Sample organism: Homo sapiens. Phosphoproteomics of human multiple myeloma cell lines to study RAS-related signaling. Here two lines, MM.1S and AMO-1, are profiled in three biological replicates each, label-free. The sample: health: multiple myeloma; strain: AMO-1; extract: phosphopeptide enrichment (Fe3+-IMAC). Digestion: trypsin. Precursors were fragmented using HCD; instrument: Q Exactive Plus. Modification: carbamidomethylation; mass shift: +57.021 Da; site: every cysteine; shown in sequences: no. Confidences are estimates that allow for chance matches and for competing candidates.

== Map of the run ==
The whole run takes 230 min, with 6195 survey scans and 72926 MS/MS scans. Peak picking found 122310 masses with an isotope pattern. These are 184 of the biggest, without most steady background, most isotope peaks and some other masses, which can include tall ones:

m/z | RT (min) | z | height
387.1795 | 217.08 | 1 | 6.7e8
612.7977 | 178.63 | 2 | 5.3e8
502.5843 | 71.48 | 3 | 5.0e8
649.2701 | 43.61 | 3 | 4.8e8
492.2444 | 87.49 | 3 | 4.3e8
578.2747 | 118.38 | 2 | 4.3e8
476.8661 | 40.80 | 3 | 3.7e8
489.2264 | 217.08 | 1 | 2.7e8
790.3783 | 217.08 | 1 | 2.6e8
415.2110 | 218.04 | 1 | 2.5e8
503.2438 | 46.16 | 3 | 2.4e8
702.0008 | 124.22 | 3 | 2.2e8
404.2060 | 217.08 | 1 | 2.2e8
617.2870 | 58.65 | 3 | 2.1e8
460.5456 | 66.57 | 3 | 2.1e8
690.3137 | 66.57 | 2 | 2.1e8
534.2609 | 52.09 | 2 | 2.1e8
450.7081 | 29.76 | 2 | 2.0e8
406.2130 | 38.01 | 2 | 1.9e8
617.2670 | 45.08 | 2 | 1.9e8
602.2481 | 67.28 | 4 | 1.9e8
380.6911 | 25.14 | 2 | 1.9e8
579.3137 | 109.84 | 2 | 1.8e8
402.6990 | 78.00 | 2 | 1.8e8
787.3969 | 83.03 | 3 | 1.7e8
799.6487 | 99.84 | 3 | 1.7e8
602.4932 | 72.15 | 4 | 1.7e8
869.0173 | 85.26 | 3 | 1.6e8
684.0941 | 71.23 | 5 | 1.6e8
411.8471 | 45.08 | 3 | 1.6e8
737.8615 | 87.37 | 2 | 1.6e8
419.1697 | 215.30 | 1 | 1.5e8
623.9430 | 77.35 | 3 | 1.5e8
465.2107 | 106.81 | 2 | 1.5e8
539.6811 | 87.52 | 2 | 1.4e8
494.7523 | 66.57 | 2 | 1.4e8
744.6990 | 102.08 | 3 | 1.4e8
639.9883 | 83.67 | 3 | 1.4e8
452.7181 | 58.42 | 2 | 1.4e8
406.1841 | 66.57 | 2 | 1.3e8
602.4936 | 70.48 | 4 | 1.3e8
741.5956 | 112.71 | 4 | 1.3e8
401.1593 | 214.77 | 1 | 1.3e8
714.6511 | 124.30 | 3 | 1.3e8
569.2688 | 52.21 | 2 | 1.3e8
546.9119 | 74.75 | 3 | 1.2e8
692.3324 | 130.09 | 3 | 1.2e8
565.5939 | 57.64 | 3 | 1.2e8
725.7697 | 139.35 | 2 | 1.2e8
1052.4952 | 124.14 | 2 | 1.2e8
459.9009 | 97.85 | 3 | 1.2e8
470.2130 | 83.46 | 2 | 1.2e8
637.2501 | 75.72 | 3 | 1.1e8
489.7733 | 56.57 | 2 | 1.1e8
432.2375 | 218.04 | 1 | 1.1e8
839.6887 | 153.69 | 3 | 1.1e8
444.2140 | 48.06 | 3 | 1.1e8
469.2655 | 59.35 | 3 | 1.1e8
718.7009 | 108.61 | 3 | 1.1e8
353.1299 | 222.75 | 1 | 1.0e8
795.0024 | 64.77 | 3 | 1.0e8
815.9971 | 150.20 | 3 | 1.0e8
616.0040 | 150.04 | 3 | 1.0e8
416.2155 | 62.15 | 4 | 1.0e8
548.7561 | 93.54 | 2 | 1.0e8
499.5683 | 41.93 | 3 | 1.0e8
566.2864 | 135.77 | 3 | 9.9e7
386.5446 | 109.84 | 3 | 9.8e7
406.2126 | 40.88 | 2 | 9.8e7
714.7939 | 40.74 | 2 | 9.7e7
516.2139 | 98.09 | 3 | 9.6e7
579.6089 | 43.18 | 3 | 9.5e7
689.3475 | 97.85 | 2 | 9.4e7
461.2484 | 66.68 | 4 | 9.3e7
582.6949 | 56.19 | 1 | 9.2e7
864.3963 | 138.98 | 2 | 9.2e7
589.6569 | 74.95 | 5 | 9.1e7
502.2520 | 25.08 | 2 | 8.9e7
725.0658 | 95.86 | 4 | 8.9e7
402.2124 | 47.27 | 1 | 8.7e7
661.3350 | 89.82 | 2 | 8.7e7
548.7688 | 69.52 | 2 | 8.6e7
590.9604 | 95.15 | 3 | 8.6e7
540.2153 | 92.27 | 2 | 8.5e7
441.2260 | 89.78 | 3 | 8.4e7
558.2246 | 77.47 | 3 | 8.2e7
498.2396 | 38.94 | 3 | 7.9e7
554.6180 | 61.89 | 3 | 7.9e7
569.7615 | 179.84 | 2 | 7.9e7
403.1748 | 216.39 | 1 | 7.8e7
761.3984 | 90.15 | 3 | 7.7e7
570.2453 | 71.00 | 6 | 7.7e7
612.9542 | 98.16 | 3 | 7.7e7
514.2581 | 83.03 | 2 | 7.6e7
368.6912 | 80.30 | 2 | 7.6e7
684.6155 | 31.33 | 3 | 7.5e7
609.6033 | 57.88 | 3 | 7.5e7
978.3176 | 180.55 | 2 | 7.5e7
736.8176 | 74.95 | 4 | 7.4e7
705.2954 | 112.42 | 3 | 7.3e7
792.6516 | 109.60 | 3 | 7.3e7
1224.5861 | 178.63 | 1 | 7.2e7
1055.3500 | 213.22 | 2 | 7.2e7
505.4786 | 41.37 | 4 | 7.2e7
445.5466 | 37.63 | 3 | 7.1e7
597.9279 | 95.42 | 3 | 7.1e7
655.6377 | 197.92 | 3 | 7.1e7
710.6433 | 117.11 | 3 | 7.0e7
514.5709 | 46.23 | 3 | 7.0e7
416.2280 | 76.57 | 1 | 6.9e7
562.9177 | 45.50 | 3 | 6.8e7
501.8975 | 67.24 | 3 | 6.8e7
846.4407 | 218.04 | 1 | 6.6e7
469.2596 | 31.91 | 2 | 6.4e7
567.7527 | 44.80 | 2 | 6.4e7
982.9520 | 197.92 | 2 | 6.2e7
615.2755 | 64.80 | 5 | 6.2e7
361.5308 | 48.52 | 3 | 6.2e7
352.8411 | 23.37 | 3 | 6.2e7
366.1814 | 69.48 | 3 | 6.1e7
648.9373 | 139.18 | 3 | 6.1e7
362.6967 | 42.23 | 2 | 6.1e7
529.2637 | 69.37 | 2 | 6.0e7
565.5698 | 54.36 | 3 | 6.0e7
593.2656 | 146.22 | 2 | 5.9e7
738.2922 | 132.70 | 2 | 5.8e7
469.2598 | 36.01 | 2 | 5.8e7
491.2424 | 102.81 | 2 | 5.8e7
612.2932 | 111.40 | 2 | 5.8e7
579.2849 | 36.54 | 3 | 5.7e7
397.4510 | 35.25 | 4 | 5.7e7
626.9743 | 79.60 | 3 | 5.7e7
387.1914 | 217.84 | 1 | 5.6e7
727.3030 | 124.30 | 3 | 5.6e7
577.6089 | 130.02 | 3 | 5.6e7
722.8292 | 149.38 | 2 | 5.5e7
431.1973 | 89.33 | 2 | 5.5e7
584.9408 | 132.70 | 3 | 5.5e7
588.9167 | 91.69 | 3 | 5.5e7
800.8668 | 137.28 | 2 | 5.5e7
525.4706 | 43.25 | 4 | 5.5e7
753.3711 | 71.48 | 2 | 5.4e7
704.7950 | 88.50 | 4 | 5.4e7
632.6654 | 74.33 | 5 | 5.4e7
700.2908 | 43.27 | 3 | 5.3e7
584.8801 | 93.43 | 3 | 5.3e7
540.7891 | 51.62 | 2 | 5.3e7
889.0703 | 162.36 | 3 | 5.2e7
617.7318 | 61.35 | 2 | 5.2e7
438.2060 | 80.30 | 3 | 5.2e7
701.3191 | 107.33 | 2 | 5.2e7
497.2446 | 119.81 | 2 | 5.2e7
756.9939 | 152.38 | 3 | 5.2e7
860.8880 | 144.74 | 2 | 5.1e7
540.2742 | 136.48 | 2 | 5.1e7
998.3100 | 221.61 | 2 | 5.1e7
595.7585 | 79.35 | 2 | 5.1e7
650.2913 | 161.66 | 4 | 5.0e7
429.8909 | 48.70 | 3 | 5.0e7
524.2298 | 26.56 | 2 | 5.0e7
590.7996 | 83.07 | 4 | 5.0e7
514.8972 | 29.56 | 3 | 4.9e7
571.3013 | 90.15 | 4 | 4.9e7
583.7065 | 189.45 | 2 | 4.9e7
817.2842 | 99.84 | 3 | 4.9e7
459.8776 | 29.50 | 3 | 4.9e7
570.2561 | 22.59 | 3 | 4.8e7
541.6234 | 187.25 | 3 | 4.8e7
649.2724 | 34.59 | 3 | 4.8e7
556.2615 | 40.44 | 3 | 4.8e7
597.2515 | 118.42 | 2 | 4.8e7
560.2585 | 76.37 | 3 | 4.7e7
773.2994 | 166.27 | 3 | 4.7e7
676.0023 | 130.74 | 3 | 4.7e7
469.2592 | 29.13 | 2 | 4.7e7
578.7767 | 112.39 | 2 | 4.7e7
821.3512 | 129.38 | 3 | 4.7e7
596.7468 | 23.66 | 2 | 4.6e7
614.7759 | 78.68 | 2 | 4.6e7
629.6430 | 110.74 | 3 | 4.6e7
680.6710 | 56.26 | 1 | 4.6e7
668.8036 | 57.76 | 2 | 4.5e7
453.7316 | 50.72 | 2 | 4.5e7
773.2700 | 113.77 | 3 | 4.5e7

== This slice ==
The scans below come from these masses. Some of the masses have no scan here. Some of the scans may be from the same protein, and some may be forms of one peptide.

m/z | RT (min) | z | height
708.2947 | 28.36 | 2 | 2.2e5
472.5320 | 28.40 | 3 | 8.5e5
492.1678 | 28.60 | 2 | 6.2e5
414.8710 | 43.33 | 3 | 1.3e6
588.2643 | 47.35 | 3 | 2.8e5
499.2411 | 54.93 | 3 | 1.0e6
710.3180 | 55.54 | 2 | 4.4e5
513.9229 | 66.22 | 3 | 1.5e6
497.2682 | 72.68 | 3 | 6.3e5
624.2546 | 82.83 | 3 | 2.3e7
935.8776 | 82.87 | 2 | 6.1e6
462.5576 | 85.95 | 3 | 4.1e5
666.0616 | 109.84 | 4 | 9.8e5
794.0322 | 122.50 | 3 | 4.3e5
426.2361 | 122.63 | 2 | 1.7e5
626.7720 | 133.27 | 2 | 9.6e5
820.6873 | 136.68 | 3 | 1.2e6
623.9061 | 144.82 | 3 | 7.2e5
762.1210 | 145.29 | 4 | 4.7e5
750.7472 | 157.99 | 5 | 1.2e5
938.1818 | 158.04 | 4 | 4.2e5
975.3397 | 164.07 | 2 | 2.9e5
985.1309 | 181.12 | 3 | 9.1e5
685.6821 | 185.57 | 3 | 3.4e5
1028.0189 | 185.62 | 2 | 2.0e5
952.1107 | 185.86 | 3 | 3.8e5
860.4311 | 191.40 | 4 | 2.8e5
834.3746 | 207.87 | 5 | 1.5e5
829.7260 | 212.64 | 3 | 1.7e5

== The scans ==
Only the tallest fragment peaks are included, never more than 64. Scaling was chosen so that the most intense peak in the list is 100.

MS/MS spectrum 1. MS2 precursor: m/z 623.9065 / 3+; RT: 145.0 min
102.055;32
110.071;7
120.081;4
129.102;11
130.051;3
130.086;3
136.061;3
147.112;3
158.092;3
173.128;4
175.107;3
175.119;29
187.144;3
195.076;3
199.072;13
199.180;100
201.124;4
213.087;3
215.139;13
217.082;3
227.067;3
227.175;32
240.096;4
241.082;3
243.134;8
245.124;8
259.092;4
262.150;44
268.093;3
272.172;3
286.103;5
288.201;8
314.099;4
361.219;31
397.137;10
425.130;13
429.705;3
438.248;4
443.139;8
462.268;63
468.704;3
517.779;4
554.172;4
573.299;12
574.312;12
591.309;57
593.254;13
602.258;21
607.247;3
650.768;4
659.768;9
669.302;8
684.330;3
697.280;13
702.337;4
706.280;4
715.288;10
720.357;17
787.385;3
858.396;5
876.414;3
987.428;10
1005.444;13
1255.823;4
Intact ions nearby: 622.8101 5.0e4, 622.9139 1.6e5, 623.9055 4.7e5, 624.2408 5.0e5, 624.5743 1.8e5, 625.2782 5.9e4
Peak assignments: 102.055 -> Imm-E | 158.092 -> y1-NH3 | 173.128 -> internal TV-CO | 175.119 -> y1 | 199.072 -> internal SE-H2O | 199.180 -> a2 | 201.124 -> internal TV | 215.139 -> internal LE-CO | 217.082 -> internal SE | 227.175 -> b2 | 241.082 -> internal EE-H2O | 243.134 -> internal LE | 245.124 -> y2-NH3 | 259.092 -> internal EE | 262.150 -> y2 | 361.219 -> y3 | 462.268 -> y4 | 573.299 -> y5-H2O | 591.309 -> y5 | 669.302 -> b6-H3PO4 | 702.337 -> y6-H2O | 720.357 -> y6 | 1005.444 -> y9-H3PO4
Candidate: LLEDS[+79.9663]EES[+79.9663]SEETVSR - likely, 75% / LLEDS[+79.9663]EESS[+79.9663]EETVSR - long shot, 25%
Positional isomers that this scan does not fully resolve.

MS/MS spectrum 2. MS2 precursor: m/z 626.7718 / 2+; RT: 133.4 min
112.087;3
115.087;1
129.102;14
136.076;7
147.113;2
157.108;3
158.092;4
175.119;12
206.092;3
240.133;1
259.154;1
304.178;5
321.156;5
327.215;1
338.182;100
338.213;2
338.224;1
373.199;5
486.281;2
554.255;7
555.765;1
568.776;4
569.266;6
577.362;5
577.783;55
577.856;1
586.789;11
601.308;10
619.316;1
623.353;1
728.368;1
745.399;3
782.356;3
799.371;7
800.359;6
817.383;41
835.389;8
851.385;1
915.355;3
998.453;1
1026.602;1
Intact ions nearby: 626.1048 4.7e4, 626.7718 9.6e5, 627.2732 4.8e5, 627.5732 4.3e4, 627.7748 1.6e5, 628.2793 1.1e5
Peak assignments: 112.087 -> Imm-R-NH3 | 136.076 -> Imm-Y | 157.108 -> y1-H2O | 158.092 -> y1-NH3 | 175.119 -> y1 | 304.178 -> b2 | 321.156 -> y2-NH3 | 338.182 -> y2 | 373.199 -> b3-H3PO4 | 486.281 -> b4-H3PO4 | 554.255 -> y4 | 577.783 -> prec-H3PO4 2+ | 601.308 -> b5-H3PO4 | 782.356 -> y6 | 817.383 -> b7-H3PO4 | 851.385 -> y7-H3PO4 | 915.355 -> b7 | 998.453 -> y8-H3PO4
Candidate: RFS[+79.9663]LDTDYR - near certain, 99%

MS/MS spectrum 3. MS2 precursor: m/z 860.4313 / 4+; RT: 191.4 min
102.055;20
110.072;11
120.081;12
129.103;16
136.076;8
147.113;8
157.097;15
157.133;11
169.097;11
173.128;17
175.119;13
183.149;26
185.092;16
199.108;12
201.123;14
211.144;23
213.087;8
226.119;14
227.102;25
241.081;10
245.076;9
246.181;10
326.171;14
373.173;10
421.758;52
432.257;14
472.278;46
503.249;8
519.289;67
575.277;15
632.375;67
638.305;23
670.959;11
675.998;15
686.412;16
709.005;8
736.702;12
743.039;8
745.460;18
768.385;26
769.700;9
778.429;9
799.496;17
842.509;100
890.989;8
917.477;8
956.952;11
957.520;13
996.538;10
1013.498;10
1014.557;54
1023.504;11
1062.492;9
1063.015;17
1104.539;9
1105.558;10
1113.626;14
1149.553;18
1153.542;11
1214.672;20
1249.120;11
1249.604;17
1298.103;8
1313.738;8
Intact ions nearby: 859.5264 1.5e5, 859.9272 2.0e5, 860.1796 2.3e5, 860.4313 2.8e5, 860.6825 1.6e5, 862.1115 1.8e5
Peak assignments: 102.055 -> Imm-E | 110.072 -> Imm-H | 157.097 -> a2 | 173.128 -> internal VT-CO | 175.119 -> y1 | 183.149 -> internal PL-CO | 185.092 -> b2 | 199.108 -> internal PT | 201.123 -> internal VT | 211.144 -> internal PL | 213.087 -> internal DP | 326.171 -> internal DPL | 373.173 -> internal TVGD | 421.758 -> y8 2+ | 432.257 -> y4 | 503.249 -> b10-H2O 2+ | 519.289 -> y5 | 575.277 -> b12-H3PO4 2+ | 632.375 -> y6 | 670.959 -> b19 3+ | 745.460 -> y7 | 768.385 -> b7 | 778.429 -> y15 2+ | 842.509 -> y8 | 956.952 -> b19-H3PO4 2+ | 996.538 -> y19 2+ | 1013.498 -> b20-H3PO4 2+ | 1014.557 -> y10 | 1023.504 -> b10 | 1062.492 -> b20 2+ | 1063.015 -> b21-H3PO4 2+ | 1113.626 -> y11 | 1149.553 -> b12-H3PO4 | 1153.542 -> b22-H2O 2+ | 1214.672 -> y12 | 1249.120 -> b25-H3PO4 2+ | 1298.103 -> b25 2+ | 1313.738 -> y13
Candidate: SPGCRPLPSAGS[+79.9663]PTPTTHEIVTVGDPLLSSGLR as its M+2 isotope - likely, 80% / SPGCRPLPS[+79.9663]AGSPTPTTHEIVTVGDPLLSSGLR as its M+2 isotope - long shot, 15%
Positional isomers that this scan does not fully resolve.

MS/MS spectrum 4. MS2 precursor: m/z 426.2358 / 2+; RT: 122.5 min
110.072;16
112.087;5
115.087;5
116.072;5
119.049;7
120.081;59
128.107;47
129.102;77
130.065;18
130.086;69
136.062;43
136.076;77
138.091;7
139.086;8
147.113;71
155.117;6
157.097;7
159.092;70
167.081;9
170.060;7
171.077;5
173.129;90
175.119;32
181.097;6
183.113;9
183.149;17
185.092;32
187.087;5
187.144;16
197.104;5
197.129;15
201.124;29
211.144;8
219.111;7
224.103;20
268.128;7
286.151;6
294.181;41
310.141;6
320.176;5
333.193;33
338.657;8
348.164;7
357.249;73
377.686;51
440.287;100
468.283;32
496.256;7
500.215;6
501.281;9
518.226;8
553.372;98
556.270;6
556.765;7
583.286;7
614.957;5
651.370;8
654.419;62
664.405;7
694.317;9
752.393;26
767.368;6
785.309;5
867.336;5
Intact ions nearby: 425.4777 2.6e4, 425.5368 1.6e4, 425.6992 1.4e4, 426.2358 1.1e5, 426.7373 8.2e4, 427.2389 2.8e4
Peak assignments: 129.102 -> y1-H2O | 130.086 -> y1-NH3 | 147.113 -> y1 | 173.129 -> a2 | 183.113 -> b2-H2O | 183.149 -> internal PL-CO | 201.124 -> b2 | 211.144 -> internal PL | 357.249 -> y3 | 440.287 -> y4-H3PO4 | 553.372 -> y5-H3PO4 | 654.419 -> y6-H3PO4 | 752.393 -> y6
Candidate: VTLT[+79.9663]PLK - near certain, 99%

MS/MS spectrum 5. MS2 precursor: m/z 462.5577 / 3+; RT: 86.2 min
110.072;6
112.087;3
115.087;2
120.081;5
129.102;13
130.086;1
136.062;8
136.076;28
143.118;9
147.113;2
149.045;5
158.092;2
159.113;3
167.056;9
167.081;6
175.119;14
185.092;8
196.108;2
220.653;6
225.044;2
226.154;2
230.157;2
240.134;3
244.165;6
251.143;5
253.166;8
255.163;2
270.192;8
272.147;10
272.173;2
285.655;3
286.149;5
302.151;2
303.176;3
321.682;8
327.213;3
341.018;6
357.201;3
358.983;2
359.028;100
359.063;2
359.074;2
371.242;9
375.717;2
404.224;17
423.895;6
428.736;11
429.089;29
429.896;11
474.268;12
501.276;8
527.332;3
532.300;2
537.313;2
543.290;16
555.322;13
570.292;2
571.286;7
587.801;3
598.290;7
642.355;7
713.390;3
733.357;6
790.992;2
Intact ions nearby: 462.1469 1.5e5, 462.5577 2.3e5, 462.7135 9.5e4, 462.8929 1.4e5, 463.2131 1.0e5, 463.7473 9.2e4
Peak assignments: 112.087 -> Imm-R-NH3 | 136.076 -> Imm-Y | 158.092 -> y1-NH3 | 175.119 -> y1 | 251.143 -> y4 2+ | 253.166 -> b2-NH3 | 270.192 -> b2 | 285.655 -> y5-H3PO4 2+ | 286.149 -> y2-NH3 | 303.176 -> y2 | 371.242 -> b3 | 404.224 -> y3 | 429.896 -> prec-H3PO4 3+ | 501.276 -> y4 | 527.332 -> a5 | 537.313 -> b5-H2O | 555.322 -> b5 | 570.292 -> y5-H3PO4 | 587.801 -> y10-H3PO4 2+ | 733.357 -> y6-H3PO4
Candidate: IRTPSYS[+79.9663]PTQR - near certain, 99%

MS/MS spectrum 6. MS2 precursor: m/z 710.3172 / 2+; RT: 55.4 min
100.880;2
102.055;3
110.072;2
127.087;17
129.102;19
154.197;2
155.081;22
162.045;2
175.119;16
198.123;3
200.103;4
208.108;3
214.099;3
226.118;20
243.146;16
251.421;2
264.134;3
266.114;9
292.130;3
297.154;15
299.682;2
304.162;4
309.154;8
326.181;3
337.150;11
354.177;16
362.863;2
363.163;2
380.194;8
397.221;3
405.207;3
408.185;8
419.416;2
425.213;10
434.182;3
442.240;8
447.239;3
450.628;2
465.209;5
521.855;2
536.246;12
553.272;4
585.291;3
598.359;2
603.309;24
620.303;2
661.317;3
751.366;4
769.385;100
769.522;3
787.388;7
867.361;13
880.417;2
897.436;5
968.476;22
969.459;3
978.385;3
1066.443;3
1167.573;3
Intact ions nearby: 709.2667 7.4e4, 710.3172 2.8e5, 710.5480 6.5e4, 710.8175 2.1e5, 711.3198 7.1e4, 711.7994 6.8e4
Peak assignments: 102.055 -> Imm-E | 127.087 -> a2 | 155.081 -> b2 | 175.119 -> y1 | 198.123 -> a3 | 200.103 -> internal AQ | 208.108 -> b3-H2O | 226.118 -> b3 | 297.154 -> internal PAQ | 304.162 -> y2 | 326.181 -> a4 | 337.150 -> b4-NH3 | 354.177 -> b4 | 397.221 -> a5 | 405.207 -> y3 | 408.185 -> b5-NH3 | 425.213 -> b5 | 434.182 -> y7 2+ | 536.246 -> b6-NH3 | 553.272 -> b6 | 585.291 -> y5-H2O | 603.309 -> y5 | 769.385 -> y7-H3PO4 | 867.361 -> y7 | 897.436 -> y8-H3PO4 | 968.476 -> y9-H3PO4 | 978.385 -> y8-NH3 | 1167.573 -> y11-H3PO4
Candidate: GPAQAQPS[+79.9663]PTTER - near certain, 99%

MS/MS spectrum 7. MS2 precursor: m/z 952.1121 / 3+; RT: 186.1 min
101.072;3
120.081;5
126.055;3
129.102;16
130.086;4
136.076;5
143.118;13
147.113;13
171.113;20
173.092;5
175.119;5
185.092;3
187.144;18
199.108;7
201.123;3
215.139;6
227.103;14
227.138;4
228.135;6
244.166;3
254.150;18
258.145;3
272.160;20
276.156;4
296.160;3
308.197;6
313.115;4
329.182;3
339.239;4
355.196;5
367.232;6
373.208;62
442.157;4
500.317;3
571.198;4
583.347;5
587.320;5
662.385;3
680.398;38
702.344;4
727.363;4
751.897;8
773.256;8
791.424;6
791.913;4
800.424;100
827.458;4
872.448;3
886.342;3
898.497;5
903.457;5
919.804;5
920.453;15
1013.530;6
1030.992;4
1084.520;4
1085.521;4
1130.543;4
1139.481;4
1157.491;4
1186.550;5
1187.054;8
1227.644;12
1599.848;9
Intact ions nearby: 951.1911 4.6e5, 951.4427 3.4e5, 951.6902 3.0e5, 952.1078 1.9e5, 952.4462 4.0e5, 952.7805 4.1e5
Peak assignments: 120.081 -> Imm-F | 129.102 -> y1-H2O | 130.086 -> y1-NH3 | 136.076 -> Imm-Y | 143.118 -> a2 | 147.113 -> y1 | 171.113 -> b2 | 173.092 -> internal AT | 187.144 -> internal TL-CO | 199.108 -> internal PT | 215.139 -> internal TL | 227.103 -> internal PE | 228.135 -> internal LN | 244.166 -> a3 | 254.150 -> b3-H2O | 258.145 -> y2-H2O | 272.160 -> b3 | 276.156 -> y2 | 296.160 -> internal PPT | 308.197 -> internal PPL | 329.182 -> internal TLN | 355.196 -> y3-H2O | 367.232 -> b4-H2O | 373.208 -> y3 | 583.347 -> y5 | 587.320 -> internal PPTYK | 662.385 -> y6-H2O | 680.398 -> y6 | 702.344 -> internal PPTYKD | 751.897 -> y13 2+ | 791.424 -> y14-H2O 2+ | 791.913 -> y14-NH3 2+ | 800.424 -> y14 2+ | 827.458 -> y7 | 898.497 -> y8 | 1013.530 -> y9 | 1157.491 -> b11-H3PO4 | 1186.550 -> y21-H3PO4 2+ | 1187.054 -> y21-H3PO4 2+ M+1 | 1599.848 -> y14
Candidate: VATLNS[+79.9663]EEESDPPTYKDAFPPLPEK - toss-up, 55% / VATLNSEEES[+79.9663]DPPTYKDAFPPLPEK - toss-up, 45%
Positional isomers that this scan does not fully resolve.

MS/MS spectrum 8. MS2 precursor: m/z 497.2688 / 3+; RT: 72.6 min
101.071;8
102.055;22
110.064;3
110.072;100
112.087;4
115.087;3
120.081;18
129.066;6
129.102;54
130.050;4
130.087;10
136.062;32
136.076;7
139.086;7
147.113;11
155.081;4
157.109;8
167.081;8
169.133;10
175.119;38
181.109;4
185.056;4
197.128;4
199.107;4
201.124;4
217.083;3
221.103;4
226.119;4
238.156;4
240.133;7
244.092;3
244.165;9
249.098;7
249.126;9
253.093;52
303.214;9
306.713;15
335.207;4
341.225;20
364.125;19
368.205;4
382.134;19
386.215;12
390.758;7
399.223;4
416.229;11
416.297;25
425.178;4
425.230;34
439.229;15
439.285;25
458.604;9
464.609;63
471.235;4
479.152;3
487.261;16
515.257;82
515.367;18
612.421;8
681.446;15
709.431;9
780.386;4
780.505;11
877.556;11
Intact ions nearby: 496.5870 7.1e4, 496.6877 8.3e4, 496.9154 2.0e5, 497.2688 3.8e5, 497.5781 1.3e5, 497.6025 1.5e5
Peak assignments: 101.071 -> Imm-Q | 102.055 -> Imm-E | 112.087 -> Imm-R-NH3 | 157.109 -> y1-H2O | 169.133 -> internal PV-CO | 175.119 -> y1 | 197.128 -> internal PV | 249.126 -> b4-H2O 2+ | 303.214 -> y2 | 306.713 -> y5 2+ | 341.225 -> y6-H3PO4 2+ | 364.125 -> internal PVS[+79.9663] | 368.205 -> b3-H2O | 386.215 -> b3 | 390.758 -> y7-H3PO4 2+ | 416.297 -> y3 | 439.229 -> b8-H3PO4 2+ | 439.285 -> y8-H3PO4 2+ | 464.609 -> prec-H3PO4 3+ | 487.261 -> a4 | 515.257 -> b4 | 515.367 -> y4 | 612.421 -> y5 | 681.446 -> y6-H3PO4 | 780.505 -> y7-H3PO4 | 877.556 -> y8-H3PO4
Candidate: RQTEPVS[+79.9663]PVLKR - near certain, 99%

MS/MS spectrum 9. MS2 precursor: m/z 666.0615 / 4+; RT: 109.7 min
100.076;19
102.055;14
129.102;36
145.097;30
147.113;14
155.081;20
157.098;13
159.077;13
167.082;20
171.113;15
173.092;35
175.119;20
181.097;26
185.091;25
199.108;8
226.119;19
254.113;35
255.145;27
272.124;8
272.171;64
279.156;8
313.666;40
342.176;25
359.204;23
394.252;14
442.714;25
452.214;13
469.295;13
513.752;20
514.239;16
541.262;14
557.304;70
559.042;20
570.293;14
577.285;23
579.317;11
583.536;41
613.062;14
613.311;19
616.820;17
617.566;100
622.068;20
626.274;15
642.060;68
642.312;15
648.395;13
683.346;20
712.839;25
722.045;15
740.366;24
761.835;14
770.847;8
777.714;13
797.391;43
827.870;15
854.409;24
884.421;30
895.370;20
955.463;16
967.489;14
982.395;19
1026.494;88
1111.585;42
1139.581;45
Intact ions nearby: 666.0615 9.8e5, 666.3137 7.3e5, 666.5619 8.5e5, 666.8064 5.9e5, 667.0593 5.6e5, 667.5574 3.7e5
Peak assignments: 145.097 -> a2 | 155.081 -> b2-H2O | 157.098 -> internal SP-CO | 159.077 -> internal AS | 167.082 -> internal SP-H2O | 171.113 -> internal PT-CO | 173.092 -> b2 | 175.119 -> y1 | 181.097 -> internal PT-H2O | 185.091 -> internal SP | 199.108 -> internal PT | 226.119 -> b3-H2O | 254.113 -> internal PSS-H2O | 255.145 -> y2-NH3 | 272.124 -> internal PSS | 272.171 -> y2 | 279.156 -> y5 2+ | 313.666 -> y6-H3PO4 2+ | 342.176 -> y3-NH3 | 359.204 -> y3 | 442.714 -> y10-H3PO4 2+ | 513.752 -> b11 2+ | 541.262 -> internal PSSPTA | 557.304 -> y5 | 570.293 -> b12 2+ | 577.285 -> y13-H3PO4 2+ | 626.274 -> y13 2+ | 683.346 -> y7-H3PO4 | 712.839 -> y16-H3PO4 2+ | 740.366 -> y8-H3PO4 | 761.835 -> y16 2+ | 797.391 -> y9-H3PO4 | 884.421 -> y10-H3PO4 | 895.370 -> y9 | 955.463 -> y11-H3PO4 | 982.395 -> y10 | 1026.494 -> b11 | 1111.585 -> a12 | 1139.581 -> b12
Candidate: ATASPRPSSGNIPSSPTASGGGS[+79.9663]PTSPR - near certain, 99%

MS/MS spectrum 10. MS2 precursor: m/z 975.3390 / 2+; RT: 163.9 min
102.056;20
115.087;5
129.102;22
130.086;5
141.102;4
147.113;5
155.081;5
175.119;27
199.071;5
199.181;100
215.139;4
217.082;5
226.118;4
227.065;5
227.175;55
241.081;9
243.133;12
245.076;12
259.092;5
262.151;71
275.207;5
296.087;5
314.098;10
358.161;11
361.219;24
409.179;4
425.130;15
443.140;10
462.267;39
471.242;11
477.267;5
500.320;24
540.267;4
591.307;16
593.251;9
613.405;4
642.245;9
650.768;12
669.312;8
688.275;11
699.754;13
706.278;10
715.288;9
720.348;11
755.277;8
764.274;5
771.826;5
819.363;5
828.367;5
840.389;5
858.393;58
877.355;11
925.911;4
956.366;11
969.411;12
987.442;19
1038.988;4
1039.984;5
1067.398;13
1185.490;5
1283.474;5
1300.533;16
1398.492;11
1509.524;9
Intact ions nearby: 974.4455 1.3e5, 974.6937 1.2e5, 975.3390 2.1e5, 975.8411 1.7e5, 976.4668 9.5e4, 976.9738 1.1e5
Peak assignments: 102.056 -> Imm-E | 175.119 -> y1 | 199.181 -> a2 | 215.139 -> internal LE-CO | 217.082 -> internal ED-CO | 227.065 -> internal ED-H2O | 227.175 -> b2 | 241.081 -> internal EE-H2O | 243.133 -> internal LE | 245.076 -> internal ED | 259.092 -> internal EE | 262.151 -> y2 | 358.161 -> internal LED | 361.219 -> y3 | 462.267 -> y4 | 471.242 -> b4 | 540.267 -> b5-H3PO4 | 591.307 -> y5 | 669.312 -> b6-H3PO4 | 720.348 -> y6 | 956.366 -> y8-H3PO4
Candidate: LLEDS[+79.9663]EES[+79.9663]S[+79.9663]EETVSR - near certain, 98%

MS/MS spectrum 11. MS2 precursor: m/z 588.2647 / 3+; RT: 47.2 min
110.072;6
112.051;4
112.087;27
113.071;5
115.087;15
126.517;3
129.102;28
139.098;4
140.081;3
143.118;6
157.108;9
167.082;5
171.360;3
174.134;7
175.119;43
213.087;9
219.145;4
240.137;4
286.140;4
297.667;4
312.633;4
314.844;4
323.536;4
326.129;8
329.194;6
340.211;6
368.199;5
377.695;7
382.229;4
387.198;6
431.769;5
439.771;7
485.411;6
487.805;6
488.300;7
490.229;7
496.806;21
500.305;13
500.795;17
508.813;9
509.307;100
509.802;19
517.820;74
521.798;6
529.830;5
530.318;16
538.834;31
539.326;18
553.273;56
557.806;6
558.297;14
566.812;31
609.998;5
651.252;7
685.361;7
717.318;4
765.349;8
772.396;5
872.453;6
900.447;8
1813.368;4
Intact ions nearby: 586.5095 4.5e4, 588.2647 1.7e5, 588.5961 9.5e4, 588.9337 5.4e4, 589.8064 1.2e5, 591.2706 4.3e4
Peak assignments: 112.087 -> Imm-R-NH3 | 157.108 -> y1-H2O | 175.119 -> y1 | 240.137 -> b5-H2O 2+ | 326.129 -> y5 2+ | 329.194 -> b3 | 377.695 -> b8-H2O 2+ | 387.198 -> y3 | 553.273 -> y5-H3PO4 | 651.252 -> y5 | 685.361 -> b7 | 765.349 -> y7-H3PO4 | 772.396 -> b8 | 900.447 -> b9
Candidate: ATRPASTSQPDPS[+79.9663]PDR - very likely, 90%

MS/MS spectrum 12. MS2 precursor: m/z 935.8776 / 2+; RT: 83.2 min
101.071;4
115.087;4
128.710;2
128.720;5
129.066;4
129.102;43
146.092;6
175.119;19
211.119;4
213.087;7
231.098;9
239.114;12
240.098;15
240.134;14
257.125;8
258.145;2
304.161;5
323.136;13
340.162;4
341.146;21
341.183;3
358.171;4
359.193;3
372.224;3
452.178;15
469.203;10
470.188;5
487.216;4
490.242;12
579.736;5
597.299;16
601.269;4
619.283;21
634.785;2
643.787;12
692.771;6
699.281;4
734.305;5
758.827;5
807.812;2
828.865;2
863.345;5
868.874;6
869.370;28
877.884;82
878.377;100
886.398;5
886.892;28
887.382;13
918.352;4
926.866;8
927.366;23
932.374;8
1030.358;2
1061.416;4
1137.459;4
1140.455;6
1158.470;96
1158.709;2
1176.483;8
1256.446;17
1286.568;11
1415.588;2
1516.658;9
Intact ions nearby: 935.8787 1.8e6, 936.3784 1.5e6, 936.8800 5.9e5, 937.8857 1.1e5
Peak assignments: 101.071 -> a1 | 175.119 -> y1 | 213.087 -> internal TE-H2O | 231.098 -> internal TE | 239.114 -> b2-H2O | 240.098 -> b2-NH3 | 240.134 -> internal EK-H2O | 257.125 -> b2 | 258.145 -> internal EK | 304.161 -> y2 | 340.162 -> b3-H2O | 341.146 -> b3-NH3 | 341.183 -> internal TEK-H2O | 358.171 -> b3 | 359.193 -> internal TEK | 469.203 -> b4-H2O | 470.188 -> b4-NH3 | 487.216 -> b4 | 490.242 -> y3 | 579.736 -> y9-H3PO4 2+ | 597.299 -> b5-H2O | 601.269 -> y4-H2O | 619.283 -> y4 | 643.787 -> y10-H3PO4 2+ | 692.771 -> y10 2+ | 734.305 -> y5 | 758.827 -> y12-H3PO4 2+ | 807.812 -> y12 2+ | 863.345 -> y6 | 886.892 -> prec-H3PO4 2+ | 926.866 -> prec-H2O 2+ | 927.366 -> prec-NH3 2+ | 932.374 -> y7-H3PO4 | 1030.358 -> y7 | 1061.416 -> y8-H3PO4 | 1137.459 -> b9 | 1158.470 -> y9-H3PO4 | 1256.446 -> y9 | 1286.568 -> y10-H3PO4 | 1415.588 -> y11-H3PO4 | 1516.658 -> y12-H3PO4
Candidate: QQTEKPES[+79.9663]EDEWER - near certain, 99%

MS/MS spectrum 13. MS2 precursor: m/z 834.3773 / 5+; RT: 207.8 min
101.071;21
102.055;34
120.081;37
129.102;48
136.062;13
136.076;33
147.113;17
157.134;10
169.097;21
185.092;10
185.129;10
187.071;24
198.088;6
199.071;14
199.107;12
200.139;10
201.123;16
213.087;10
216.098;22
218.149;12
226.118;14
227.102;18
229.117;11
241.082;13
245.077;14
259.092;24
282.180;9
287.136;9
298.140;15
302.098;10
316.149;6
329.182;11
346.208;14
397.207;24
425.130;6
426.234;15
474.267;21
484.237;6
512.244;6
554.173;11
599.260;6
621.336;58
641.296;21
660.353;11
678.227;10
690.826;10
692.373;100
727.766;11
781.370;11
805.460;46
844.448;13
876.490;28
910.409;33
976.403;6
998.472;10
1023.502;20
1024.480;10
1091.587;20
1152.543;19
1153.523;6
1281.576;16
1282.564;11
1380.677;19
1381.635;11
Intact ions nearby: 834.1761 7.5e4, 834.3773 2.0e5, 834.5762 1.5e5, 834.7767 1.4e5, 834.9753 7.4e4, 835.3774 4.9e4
Peak assignments: 101.071 -> Imm-Q | 102.055 -> Imm-E | 120.081 -> Imm-F | 129.102 -> y1-H2O | 147.113 -> y1 | 157.134 -> internal AL-CO | 169.097 -> internal AP | 185.092 -> internal DP-CO | 185.129 -> internal AL | 187.071 -> internal EG | 198.088 -> internal SQ-H2O | 199.107 -> internal PE-CO | 200.139 -> b2 | 201.123 -> y2-NH3 | 213.087 -> internal DP | 216.098 -> internal SQ | 218.149 -> y2 | 227.102 -> internal PE | 229.117 -> internal EV | 241.082 -> internal EE-H2O | 245.077 -> internal ED | 259.092 -> internal EE | 282.180 -> internal PAL | 287.136 -> internal SQA | 298.140 -> internal APE | 302.098 -> internal DEG | 316.149 -> internal LDS | 329.182 -> y3-NH3 | 346.208 -> y3 | 397.207 -> internal DPAL | 426.234 -> b4 | 474.267 -> y4 | 484.237 -> internal PALDS | 621.336 -> y5 | 641.296 -> b11 2+ | 690.826 -> b12 2+ | 692.373 -> y6 | 781.370 -> b7 | 805.460 -> y7 | 844.448 -> y16 2+ | 876.490 -> y8 | 910.409 -> b8 | 976.403 -> b17-H3PO4 2+ | 1023.502 -> b9 | 1091.587 -> y10 | 1152.543 -> b10 | 1281.576 -> b11
Candidate: KAPEPEEEIEEVEES[+79.9663]EDEGEDPALDSLSQAIAFQQAK as its M+1 isotope - likely, 75% / KAPEPEEEIEEVEESEDEGEDPALDS[+79.9663]LSQAIAFQQAK as its M+1 isotope - long shot, 20%
Positional isomers that this scan does not fully resolve.

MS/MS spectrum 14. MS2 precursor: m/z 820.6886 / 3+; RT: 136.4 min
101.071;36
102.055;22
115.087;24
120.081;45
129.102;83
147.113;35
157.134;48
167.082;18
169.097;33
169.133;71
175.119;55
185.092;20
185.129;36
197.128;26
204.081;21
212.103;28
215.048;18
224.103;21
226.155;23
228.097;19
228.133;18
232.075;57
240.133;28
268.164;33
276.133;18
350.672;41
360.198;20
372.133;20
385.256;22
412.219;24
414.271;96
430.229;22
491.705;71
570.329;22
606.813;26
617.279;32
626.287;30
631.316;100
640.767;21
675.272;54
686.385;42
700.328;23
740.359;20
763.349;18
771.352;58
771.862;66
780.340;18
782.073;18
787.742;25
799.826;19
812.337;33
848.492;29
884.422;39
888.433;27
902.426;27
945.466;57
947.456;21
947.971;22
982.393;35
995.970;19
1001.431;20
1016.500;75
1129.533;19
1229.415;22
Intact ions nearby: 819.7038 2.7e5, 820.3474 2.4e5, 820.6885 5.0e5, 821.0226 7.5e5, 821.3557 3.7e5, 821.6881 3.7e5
Peak assignments: 101.071 -> Imm-Q | 157.134 -> a2 | 175.119 -> y1 | 185.129 -> b2 | 212.103 -> internal PGG | 350.672 -> y7-H3PO4 2+ | 360.198 -> y3 | 412.219 -> b5-H2O | 430.229 -> b5 | 491.705 -> y9 2+ | 631.316 -> y6 | 640.767 -> y13 2+ | 675.272 -> y14-H3PO4 2+ | 700.328 -> y7-H3PO4 | 884.422 -> y9-H3PO4 | 982.393 -> y9
Candidate: ALSSAVQASPTS[+79.9663]PGGSPSS[+79.9663]PSSGQR - toss-up, 55% / ALSSAVQAS[+79.9663]PTSPGGSPSS[+79.9663]PSSGQR - long shot, 25%
Positional isomers that this scan does not fully resolve.

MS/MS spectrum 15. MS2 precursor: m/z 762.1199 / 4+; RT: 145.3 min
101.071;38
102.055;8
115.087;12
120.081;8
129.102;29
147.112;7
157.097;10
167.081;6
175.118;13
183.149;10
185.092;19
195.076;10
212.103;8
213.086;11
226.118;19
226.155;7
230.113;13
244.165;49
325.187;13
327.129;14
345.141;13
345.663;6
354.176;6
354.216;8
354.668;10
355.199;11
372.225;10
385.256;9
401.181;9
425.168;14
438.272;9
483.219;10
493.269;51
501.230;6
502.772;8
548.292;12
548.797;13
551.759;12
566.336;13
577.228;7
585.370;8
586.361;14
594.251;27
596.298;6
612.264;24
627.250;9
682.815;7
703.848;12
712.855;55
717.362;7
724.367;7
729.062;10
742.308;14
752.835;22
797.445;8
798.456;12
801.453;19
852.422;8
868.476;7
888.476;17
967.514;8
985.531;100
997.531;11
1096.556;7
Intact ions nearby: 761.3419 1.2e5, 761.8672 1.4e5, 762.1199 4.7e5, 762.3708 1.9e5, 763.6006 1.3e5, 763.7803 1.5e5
Peak assignments: 101.071 -> a1 | 102.055 -> Imm-E | 129.102 -> y1-H2O | 147.112 -> y1 | 157.097 -> internal PS-CO | 167.081 -> internal PS-H2O | 185.092 -> internal PS | 212.103 -> b2-H2O | 213.086 -> b2-NH3 | 226.118 -> internal PQ | 226.155 -> y2-H2O | 230.113 -> b2 | 244.165 -> y2 | 325.187 -> internal PLGG | 327.129 -> b3-H2O | 345.141 -> b3 | 354.176 -> internal PQQ | 354.216 -> y3-H2O | 355.199 -> y3-NH3 | 372.225 -> y3 | 425.168 -> b4-NH3 | 438.272 -> internal PLGGI | 483.219 -> internal PQQE | 493.269 -> y9 2+ | 501.230 -> internal PSSQT | 548.292 -> y10-H2O 2+ | 548.797 -> y10-H2O 2+ M+1 | 586.361 -> y5 | 612.264 -> b6-H3PO4 | 801.453 -> y7 | 888.476 -> y8 | 967.514 -> y9-H2O | 985.531 -> y9 | 1096.556 -> y10-NH3
Candidate: QTDPST[+79.9663]PQQESSKPLGGIQPSSQTIQPK as its M+1 isotope - toss-up, 60% / QTDPS[+79.9663]TPQQESSKPLGGIQPSSQTIQPK as its M+1 isotope - long shot, 15%
Positional isomers that this scan does not fully resolve.

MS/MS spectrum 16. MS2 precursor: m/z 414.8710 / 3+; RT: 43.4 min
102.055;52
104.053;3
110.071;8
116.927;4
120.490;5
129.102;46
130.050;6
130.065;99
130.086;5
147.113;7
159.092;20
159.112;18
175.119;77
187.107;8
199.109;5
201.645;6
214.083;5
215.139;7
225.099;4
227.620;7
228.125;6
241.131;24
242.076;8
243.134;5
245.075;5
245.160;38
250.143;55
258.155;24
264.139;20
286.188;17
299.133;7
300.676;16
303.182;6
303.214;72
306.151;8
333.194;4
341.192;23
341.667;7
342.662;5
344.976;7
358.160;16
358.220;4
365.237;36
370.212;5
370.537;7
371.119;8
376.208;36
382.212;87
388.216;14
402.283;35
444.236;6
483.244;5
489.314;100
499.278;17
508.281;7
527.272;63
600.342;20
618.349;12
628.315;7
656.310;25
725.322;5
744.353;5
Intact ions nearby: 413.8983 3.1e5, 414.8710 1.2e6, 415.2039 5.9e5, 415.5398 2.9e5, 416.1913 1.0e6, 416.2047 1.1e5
Peak assignments: 102.055 -> Imm-E | 159.092 -> Imm-W | 159.112 -> internal SV-CO | 175.119 -> y1 | 187.107 -> internal SV | 201.645 -> y3 2+ | 241.131 -> b2-NH3 | 245.160 -> y4 2+ | 258.155 -> b2 | 264.139 -> b4-H3PO4 2+ | 286.188 -> y2-NH3 | 300.676 -> y5-H2O 2+ | 303.214 -> y2 | 341.192 -> b3-H3PO4 | 382.212 -> prec-H3PO4 3+ | 402.283 -> y3 | 444.236 -> y7-H3PO4 2+ | 489.314 -> y4 | 527.272 -> b4-H3PO4 | 600.342 -> y5-H2O | 656.310 -> b5-H3PO4
Candidate: TRT[+79.9663]WESVKR - near certain, 99%

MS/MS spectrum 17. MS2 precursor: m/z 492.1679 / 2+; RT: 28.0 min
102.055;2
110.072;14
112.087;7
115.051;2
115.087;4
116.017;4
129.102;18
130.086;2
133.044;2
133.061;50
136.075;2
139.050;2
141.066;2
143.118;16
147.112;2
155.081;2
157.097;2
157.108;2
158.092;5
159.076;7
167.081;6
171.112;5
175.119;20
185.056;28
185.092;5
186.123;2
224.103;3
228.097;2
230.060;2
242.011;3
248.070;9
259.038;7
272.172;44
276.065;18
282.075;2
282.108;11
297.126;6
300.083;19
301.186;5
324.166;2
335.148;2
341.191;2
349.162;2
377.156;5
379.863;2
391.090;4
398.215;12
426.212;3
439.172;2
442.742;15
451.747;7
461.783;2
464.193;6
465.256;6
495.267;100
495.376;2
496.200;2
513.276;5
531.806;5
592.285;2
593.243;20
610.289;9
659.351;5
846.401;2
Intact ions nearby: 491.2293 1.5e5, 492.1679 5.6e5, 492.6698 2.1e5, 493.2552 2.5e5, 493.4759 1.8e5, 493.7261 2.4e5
Peak assignments: 112.087 -> Imm-R-NH3 | 133.044 -> Imm-C(cam) | 155.081 -> internal PG | 157.108 -> y1-H2O | 158.092 -> y1-NH3 | 175.119 -> y1 | 248.070 -> a2 | 272.172 -> y2 | 276.065 -> b2 | 297.126 -> y5 2+ | 341.191 -> y3-H3PO4 | 391.090 -> b3 | 398.215 -> y4-H3PO4 | 439.172 -> y3 | 495.267 -> y5-H3PO4 | 593.243 -> y5 | 610.289 -> y6-H3PO4
Candidate: DCDPGS[+79.9663]PR - near certain, 99%

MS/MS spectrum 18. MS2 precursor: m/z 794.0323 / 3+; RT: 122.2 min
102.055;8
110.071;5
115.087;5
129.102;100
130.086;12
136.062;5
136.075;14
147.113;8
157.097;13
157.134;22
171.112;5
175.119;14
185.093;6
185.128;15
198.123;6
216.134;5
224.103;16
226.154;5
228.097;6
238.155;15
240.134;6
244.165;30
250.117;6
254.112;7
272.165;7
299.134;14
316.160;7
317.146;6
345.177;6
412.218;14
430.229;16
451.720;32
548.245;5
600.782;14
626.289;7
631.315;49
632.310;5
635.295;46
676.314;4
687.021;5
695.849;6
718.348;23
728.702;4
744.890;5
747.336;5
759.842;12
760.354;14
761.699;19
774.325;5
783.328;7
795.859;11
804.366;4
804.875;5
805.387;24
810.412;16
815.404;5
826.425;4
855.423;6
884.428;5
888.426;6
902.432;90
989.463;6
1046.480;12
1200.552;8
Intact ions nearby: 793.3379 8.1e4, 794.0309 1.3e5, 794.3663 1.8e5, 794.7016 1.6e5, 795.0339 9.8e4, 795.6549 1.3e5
Peak assignments: 157.097 -> internal SP-CO | 157.134 -> a2 | 171.112 -> internal AV | 175.119 -> y1 | 185.093 -> internal SP | 185.128 -> b2 | 244.165 -> a3 | 299.134 -> internal PGGS | 316.160 -> y6 2+ | 345.177 -> internal SSAV | 412.218 -> b5-H2O | 430.229 -> b5 | 451.720 -> y9 2+ | 600.782 -> y13 2+ | 631.315 -> y6 | 635.295 -> y14-H3PO4 2+ | 718.348 -> y7 | 774.325 -> y16-H2O 2+ | 783.328 -> y16 2+ | 805.387 -> y8 | 884.428 -> y9-H2O | 902.432 -> y9 | 989.463 -> y10 | 1046.480 -> y11 | 1200.552 -> y13
Candidate: ALSSAVQASPTS[+79.9663]PGGSPSSPSSGQR - very likely, 85% / ALSSAVQAS[+79.9663]PTSPGGSPSSPSSGQR - long shot, 10%
Positional isomers that this scan does not fully resolve.

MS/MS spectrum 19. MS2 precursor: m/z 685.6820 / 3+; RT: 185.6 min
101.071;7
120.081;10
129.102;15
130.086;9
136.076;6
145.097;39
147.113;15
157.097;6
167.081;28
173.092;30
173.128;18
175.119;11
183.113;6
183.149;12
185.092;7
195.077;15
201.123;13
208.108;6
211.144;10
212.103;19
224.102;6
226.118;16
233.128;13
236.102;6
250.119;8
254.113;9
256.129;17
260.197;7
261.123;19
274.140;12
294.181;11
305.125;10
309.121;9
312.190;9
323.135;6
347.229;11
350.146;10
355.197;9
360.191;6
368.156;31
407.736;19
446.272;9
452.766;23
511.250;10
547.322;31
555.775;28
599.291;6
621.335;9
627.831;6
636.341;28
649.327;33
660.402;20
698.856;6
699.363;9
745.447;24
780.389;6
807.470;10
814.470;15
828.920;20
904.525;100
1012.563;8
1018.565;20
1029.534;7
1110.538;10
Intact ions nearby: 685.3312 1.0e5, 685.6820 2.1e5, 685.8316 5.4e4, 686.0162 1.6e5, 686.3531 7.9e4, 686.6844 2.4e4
Peak assignments: 129.102 -> y1-H2O | 130.086 -> y1-NH3 | 145.097 -> a2 | 147.113 -> y1 | 173.092 -> b2 | 256.129 -> b3-H2O | 260.197 -> y2 | 274.140 -> b3 | 294.181 -> internal PLT-H2O | 312.190 -> internal PLT | 347.229 -> y3 | 355.197 -> b4-H2O | 407.736 -> y8-H3PO4 2+ | 555.775 -> y10 2+ | 599.291 -> y11 2+ | 745.447 -> y7 | 814.470 -> y8-H3PO4 | 1012.563 -> y10-H3PO4 | 1110.538 -> y10
Candidate: TATVSSPLTSPTS[+79.9663]PSTLSLK - very likely, 90%

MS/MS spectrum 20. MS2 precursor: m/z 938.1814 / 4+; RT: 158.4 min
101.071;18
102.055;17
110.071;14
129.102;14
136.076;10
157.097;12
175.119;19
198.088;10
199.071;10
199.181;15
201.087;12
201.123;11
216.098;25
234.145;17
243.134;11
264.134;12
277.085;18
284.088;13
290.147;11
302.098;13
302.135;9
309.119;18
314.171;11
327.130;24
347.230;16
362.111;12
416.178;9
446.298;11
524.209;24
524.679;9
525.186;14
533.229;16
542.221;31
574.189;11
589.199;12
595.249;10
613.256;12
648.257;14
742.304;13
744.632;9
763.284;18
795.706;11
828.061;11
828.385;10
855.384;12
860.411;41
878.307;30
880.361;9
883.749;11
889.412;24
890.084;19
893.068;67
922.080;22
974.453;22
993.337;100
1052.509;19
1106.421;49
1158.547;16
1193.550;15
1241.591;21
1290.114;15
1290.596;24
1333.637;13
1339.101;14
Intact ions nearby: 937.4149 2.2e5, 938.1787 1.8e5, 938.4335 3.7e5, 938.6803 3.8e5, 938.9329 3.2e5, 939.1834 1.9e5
Peak assignments: 101.071 -> Imm-Q | 102.055 -> a1 | 110.071 -> Imm-H | 129.102 -> y1-H2O | 136.076 -> Imm-Y | 199.071 -> b2-H2O | 234.145 -> y2 | 302.135 -> internal TAE | 314.171 -> internal AEI | 327.130 -> b3-H2O | 347.230 -> y3 | 362.111 -> internal PPS[+79.9663] | 416.178 -> internal NTAE | 446.298 -> y4 | 542.221 -> b5-H2O | 574.189 -> internal PPS[+79.9663]PD | 613.256 -> b6-H2O | 742.304 -> b7-H2O | 855.384 -> b8-H2O | 893.068 -> y23 3+ | 922.080 -> y24 3+ | 974.453 -> y17 2+ | 1052.509 -> y18 2+ | 1158.547 -> y20 2+ | 1241.591 -> y22-H3PO4 2+ | 1290.114 -> y23-H3PO4 2+ | 1333.637 -> y24-H3PO4 2+ | 1339.101 -> y23 2+
Candidate: ESQNTAEIISPPS[+79.9663]PDRPPHSQTSGSCYYHVISK - very likely, 90%

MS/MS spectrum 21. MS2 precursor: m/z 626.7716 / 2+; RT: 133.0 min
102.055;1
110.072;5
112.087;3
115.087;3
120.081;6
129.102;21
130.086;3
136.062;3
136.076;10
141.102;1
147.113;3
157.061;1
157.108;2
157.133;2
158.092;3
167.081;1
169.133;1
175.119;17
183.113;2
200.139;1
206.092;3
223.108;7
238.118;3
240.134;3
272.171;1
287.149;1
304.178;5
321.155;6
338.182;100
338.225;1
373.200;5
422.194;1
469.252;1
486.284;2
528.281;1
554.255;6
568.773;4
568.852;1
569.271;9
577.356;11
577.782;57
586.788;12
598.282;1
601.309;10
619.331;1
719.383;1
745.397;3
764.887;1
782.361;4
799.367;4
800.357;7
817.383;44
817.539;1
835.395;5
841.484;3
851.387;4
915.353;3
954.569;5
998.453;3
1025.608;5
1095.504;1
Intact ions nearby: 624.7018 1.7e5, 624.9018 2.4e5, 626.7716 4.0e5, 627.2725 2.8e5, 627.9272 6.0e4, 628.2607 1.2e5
The same precursor as scan 2 and at about the same time. The peaks in common include scan 2's b2, b7, y1, y2, y4 and y6.
Peak assignments: 112.087 -> Imm-R-NH3 | 120.081 -> Imm-F | 136.076 -> Imm-Y | 157.108 -> y1-H2O | 158.092 -> y1-NH3 | 175.119 -> y1 | 287.149 -> b2-NH3 | 304.178 -> b2 | 321.155 -> y2-NH3 | 338.182 -> y2 | 373.200 -> b3-H3PO4 | 486.284 -> b4-H3PO4 | 554.255 -> y4 | 577.782 -> prec-H3PO4 2+ | 601.309 -> b5-H3PO4 | 782.361 -> y6 | 817.383 -> b7-H3PO4 | 851.387 -> y7-H3PO4 | 915.353 -> b7 | 998.453 -> y8-H3PO4
Candidate: RFS[+79.9663]LDTDYR - near certain, 99%

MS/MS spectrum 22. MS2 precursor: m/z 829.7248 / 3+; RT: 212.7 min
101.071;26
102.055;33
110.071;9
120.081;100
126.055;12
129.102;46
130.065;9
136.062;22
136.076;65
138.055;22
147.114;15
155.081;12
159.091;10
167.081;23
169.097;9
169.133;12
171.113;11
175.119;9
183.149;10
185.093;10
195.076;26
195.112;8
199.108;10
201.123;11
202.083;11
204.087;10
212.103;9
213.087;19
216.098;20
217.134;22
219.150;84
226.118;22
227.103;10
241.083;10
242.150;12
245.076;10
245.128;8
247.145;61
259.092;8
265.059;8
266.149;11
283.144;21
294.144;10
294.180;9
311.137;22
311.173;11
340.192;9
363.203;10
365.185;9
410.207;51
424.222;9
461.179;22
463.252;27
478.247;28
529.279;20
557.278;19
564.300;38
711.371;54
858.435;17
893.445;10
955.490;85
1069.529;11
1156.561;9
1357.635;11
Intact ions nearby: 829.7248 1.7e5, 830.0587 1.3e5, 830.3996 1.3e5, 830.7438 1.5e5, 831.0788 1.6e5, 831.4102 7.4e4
Peak assignments: 101.071 -> Imm-Q | 120.081 -> Imm-F | 129.102 -> y1-H2O | 136.076 -> Imm-Y | 147.114 -> y1 | 202.083 -> internal NS | 212.103 -> internal NP | 216.098 -> internal SQ | 217.134 -> internal PF-CO | 219.150 -> a2 | 245.128 -> internal PF | 247.145 -> b2 | 265.059 -> internal PS[+79.9663] | 283.144 -> internal YF-CO | 311.137 -> internal YF | 311.173 -> internal PVN | 410.207 -> b3 | 424.222 -> internal YFL | 461.179 -> internal PS[+79.9663]PV | 463.252 -> y4 | 478.247 -> y8 2+ | 529.279 -> a4 | 557.278 -> b4 | 564.300 -> y5 | 711.371 -> y6 | 858.435 -> y7 | 955.490 -> y8 | 1069.529 -> y9 | 1156.561 -> y10 | 1357.635 -> y12
Candidate: FVYFLPS[+79.9663]PVNSSNPFFTSQTK - very likely, 95%

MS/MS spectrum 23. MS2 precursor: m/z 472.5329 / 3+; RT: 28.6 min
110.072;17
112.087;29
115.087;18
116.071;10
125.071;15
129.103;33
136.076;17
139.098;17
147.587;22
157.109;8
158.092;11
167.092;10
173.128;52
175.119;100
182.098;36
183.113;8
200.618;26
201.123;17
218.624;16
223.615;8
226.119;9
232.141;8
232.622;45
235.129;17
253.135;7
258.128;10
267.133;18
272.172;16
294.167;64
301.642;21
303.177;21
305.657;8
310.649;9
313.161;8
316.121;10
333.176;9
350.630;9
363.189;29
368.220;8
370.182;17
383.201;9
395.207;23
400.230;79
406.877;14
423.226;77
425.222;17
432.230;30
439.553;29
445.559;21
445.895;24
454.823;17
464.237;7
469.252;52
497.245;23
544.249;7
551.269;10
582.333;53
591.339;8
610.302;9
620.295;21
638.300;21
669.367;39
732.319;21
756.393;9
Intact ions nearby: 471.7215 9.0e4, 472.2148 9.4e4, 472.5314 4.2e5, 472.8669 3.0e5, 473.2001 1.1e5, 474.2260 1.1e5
Peak assignments: 110.072 -> Imm-H | 112.087 -> Imm-R-NH3 | 147.587 -> b2 2+ | 157.109 -> y1-H2O | 158.092 -> y1-NH3 | 173.128 -> internal SL-CO | 175.119 -> y1 | 182.098 -> b3-H3PO4 2+ | 183.113 -> internal SL-H2O | 200.618 -> y3 2+ | 201.123 -> internal SL | 226.119 -> internal PQ | 232.622 -> b4-H3PO4 2+ | 235.129 -> y4-H3PO4 2+ | 294.167 -> b2 | 303.177 -> y2 | 316.121 -> b5-H2O 2+ | 363.189 -> b3-H3PO4 | 383.201 -> y3-NH3 | 400.230 -> y3 | 464.237 -> b4-H3PO4 | 469.252 -> y4-H3PO4 | 551.269 -> b5-H3PO4 | 582.333 -> y5-H3PO4 | 638.300 -> b6-H3PO4 | 669.367 -> y6-H3PO4 | 756.393 -> y7-H3PO4
Candidate: RHS[+79.9663]TSSLS[+79.9663]PQR - very likely, 95%

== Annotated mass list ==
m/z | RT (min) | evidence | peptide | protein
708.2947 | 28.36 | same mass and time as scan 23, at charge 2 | RHS[+79.9663]TSSLS[+79.9663]PQR | KMT2A
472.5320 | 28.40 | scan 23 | RHS[+79.9663]TSSLS[+79.9663]PQR | KMT2A
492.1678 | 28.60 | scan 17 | DCDPGS[+79.9663]PR | HDLBP
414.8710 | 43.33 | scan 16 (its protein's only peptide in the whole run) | TRT[+79.9663]WESVKR | NUDT5 (rests on one peptide)
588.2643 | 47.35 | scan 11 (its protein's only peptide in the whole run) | ATRPASTSQPDPS[+79.9663]PDR | BCL3 (rests on one peptide)
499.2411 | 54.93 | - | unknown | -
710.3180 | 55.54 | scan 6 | GPAQAQPS[+79.9663]PTTER | BIN2
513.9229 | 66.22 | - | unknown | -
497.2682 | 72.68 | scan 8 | RQTEPVS[+79.9663]PVLKR | ZZZ3
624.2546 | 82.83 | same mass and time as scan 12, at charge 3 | QQTEKPES[+79.9663]EDEWER | DHX16
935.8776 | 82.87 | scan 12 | QQTEKPES[+79.9663]EDEWER | DHX16
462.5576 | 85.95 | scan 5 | IRTPSYS[+79.9663]PTQR | KMT2A
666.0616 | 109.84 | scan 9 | ATASPRPSSGNIPSSPTASGGGS[+79.9663]PTSPR | BIN2
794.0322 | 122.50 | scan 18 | ALSSAVQASPTS[+79.9663]PGGSPSSPSSGQR (site uncertain) | KMT2A
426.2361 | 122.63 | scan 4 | VTLT[+79.9663]PLK | KMT2A
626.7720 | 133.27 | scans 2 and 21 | RFS[+79.9663]LDTDYR | ZC3H12C
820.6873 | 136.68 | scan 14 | ALSSAVQASPTS[+79.9663]PGGSPSS[+79.9663]PSSGQR (uncertain) | KMT2A, if the peptide is right
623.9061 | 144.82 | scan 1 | LLEDS[+79.9663]EES[+79.9663]SEETVSR (site uncertain) | DHX16
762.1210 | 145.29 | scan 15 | QTDPST[+79.9663]PQQESSKPLGGIQPSSQTIQPK as its M+1 isotope (uncertain) | CDK13, if the peptide is right
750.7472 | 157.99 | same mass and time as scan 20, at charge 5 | ESQNTAEIISPPS[+79.9663]PDRPPHSQTSGSCYYHVISK | KMT2A
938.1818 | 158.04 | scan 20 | ESQNTAEIISPPS[+79.9663]PDRPPHSQTSGSCYYHVISK | KMT2A
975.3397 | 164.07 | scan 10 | LLEDS[+79.9663]EES[+79.9663]S[+79.9663]EETVSR | DHX16
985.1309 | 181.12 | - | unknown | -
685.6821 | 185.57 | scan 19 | TATVSSPLTSPTS[+79.9663]PSTLSLK | BIN2
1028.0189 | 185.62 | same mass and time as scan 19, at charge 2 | TATVSSPLTSPTS[+79.9663]PSTLSLK | BIN2
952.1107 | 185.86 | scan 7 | VATLNS[+79.9663]EEESDPPTYKDAFPPLPEK (site uncertain) | HDLBP
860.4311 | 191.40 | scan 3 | SPGCRPLPSAGS[+79.9663]PTPTTHEIVTVGDPLLSSGLR as its M+2 isotope (site uncertain) | KMT2A
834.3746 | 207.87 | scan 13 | KAPEPEEEIEEVEES[+79.9663]EDEGEDPALDSLSQAIAFQQAK as its M+1 isotope (site uncertain) | ZCRB1
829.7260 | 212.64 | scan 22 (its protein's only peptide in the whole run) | FVYFLPS[+79.9663]PVNSSNPFFTSQTK | ZNF292 (rests on one peptide)

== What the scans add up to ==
- Scans 1, 10 and 12: 2 peptides of Pre-mRNA-splicing factor ATP-dependent RNA helicase DHX16 (DHX16, O60231). These scans cover residues 99-113 and 153-166 of its 1041 residues.
- Scans 3, 4, 5, 18, 20 and 23: 6 peptides of Histone-lysine N-methyltransferase 2A (KMT2A, Q03164). These scans cover residues 2109-2141, 2145-2188, 2194-2204, 2522-2528 and 3500-3524 of its 3969 residues. Scan 14 may belong here too.
- Scans 6, 9 and 19: 3 peptides of Bridging integrator 2 (BIN2, Q9UBW5). These scans cover residues 268-287, 342-354 and 422-449 of its 565 residues.
- Scans 7 and 17: 2 peptides of Vigilin (HDLBP, Q00341). These scans cover residues 26-50 and 939-946 of its 1268 residues.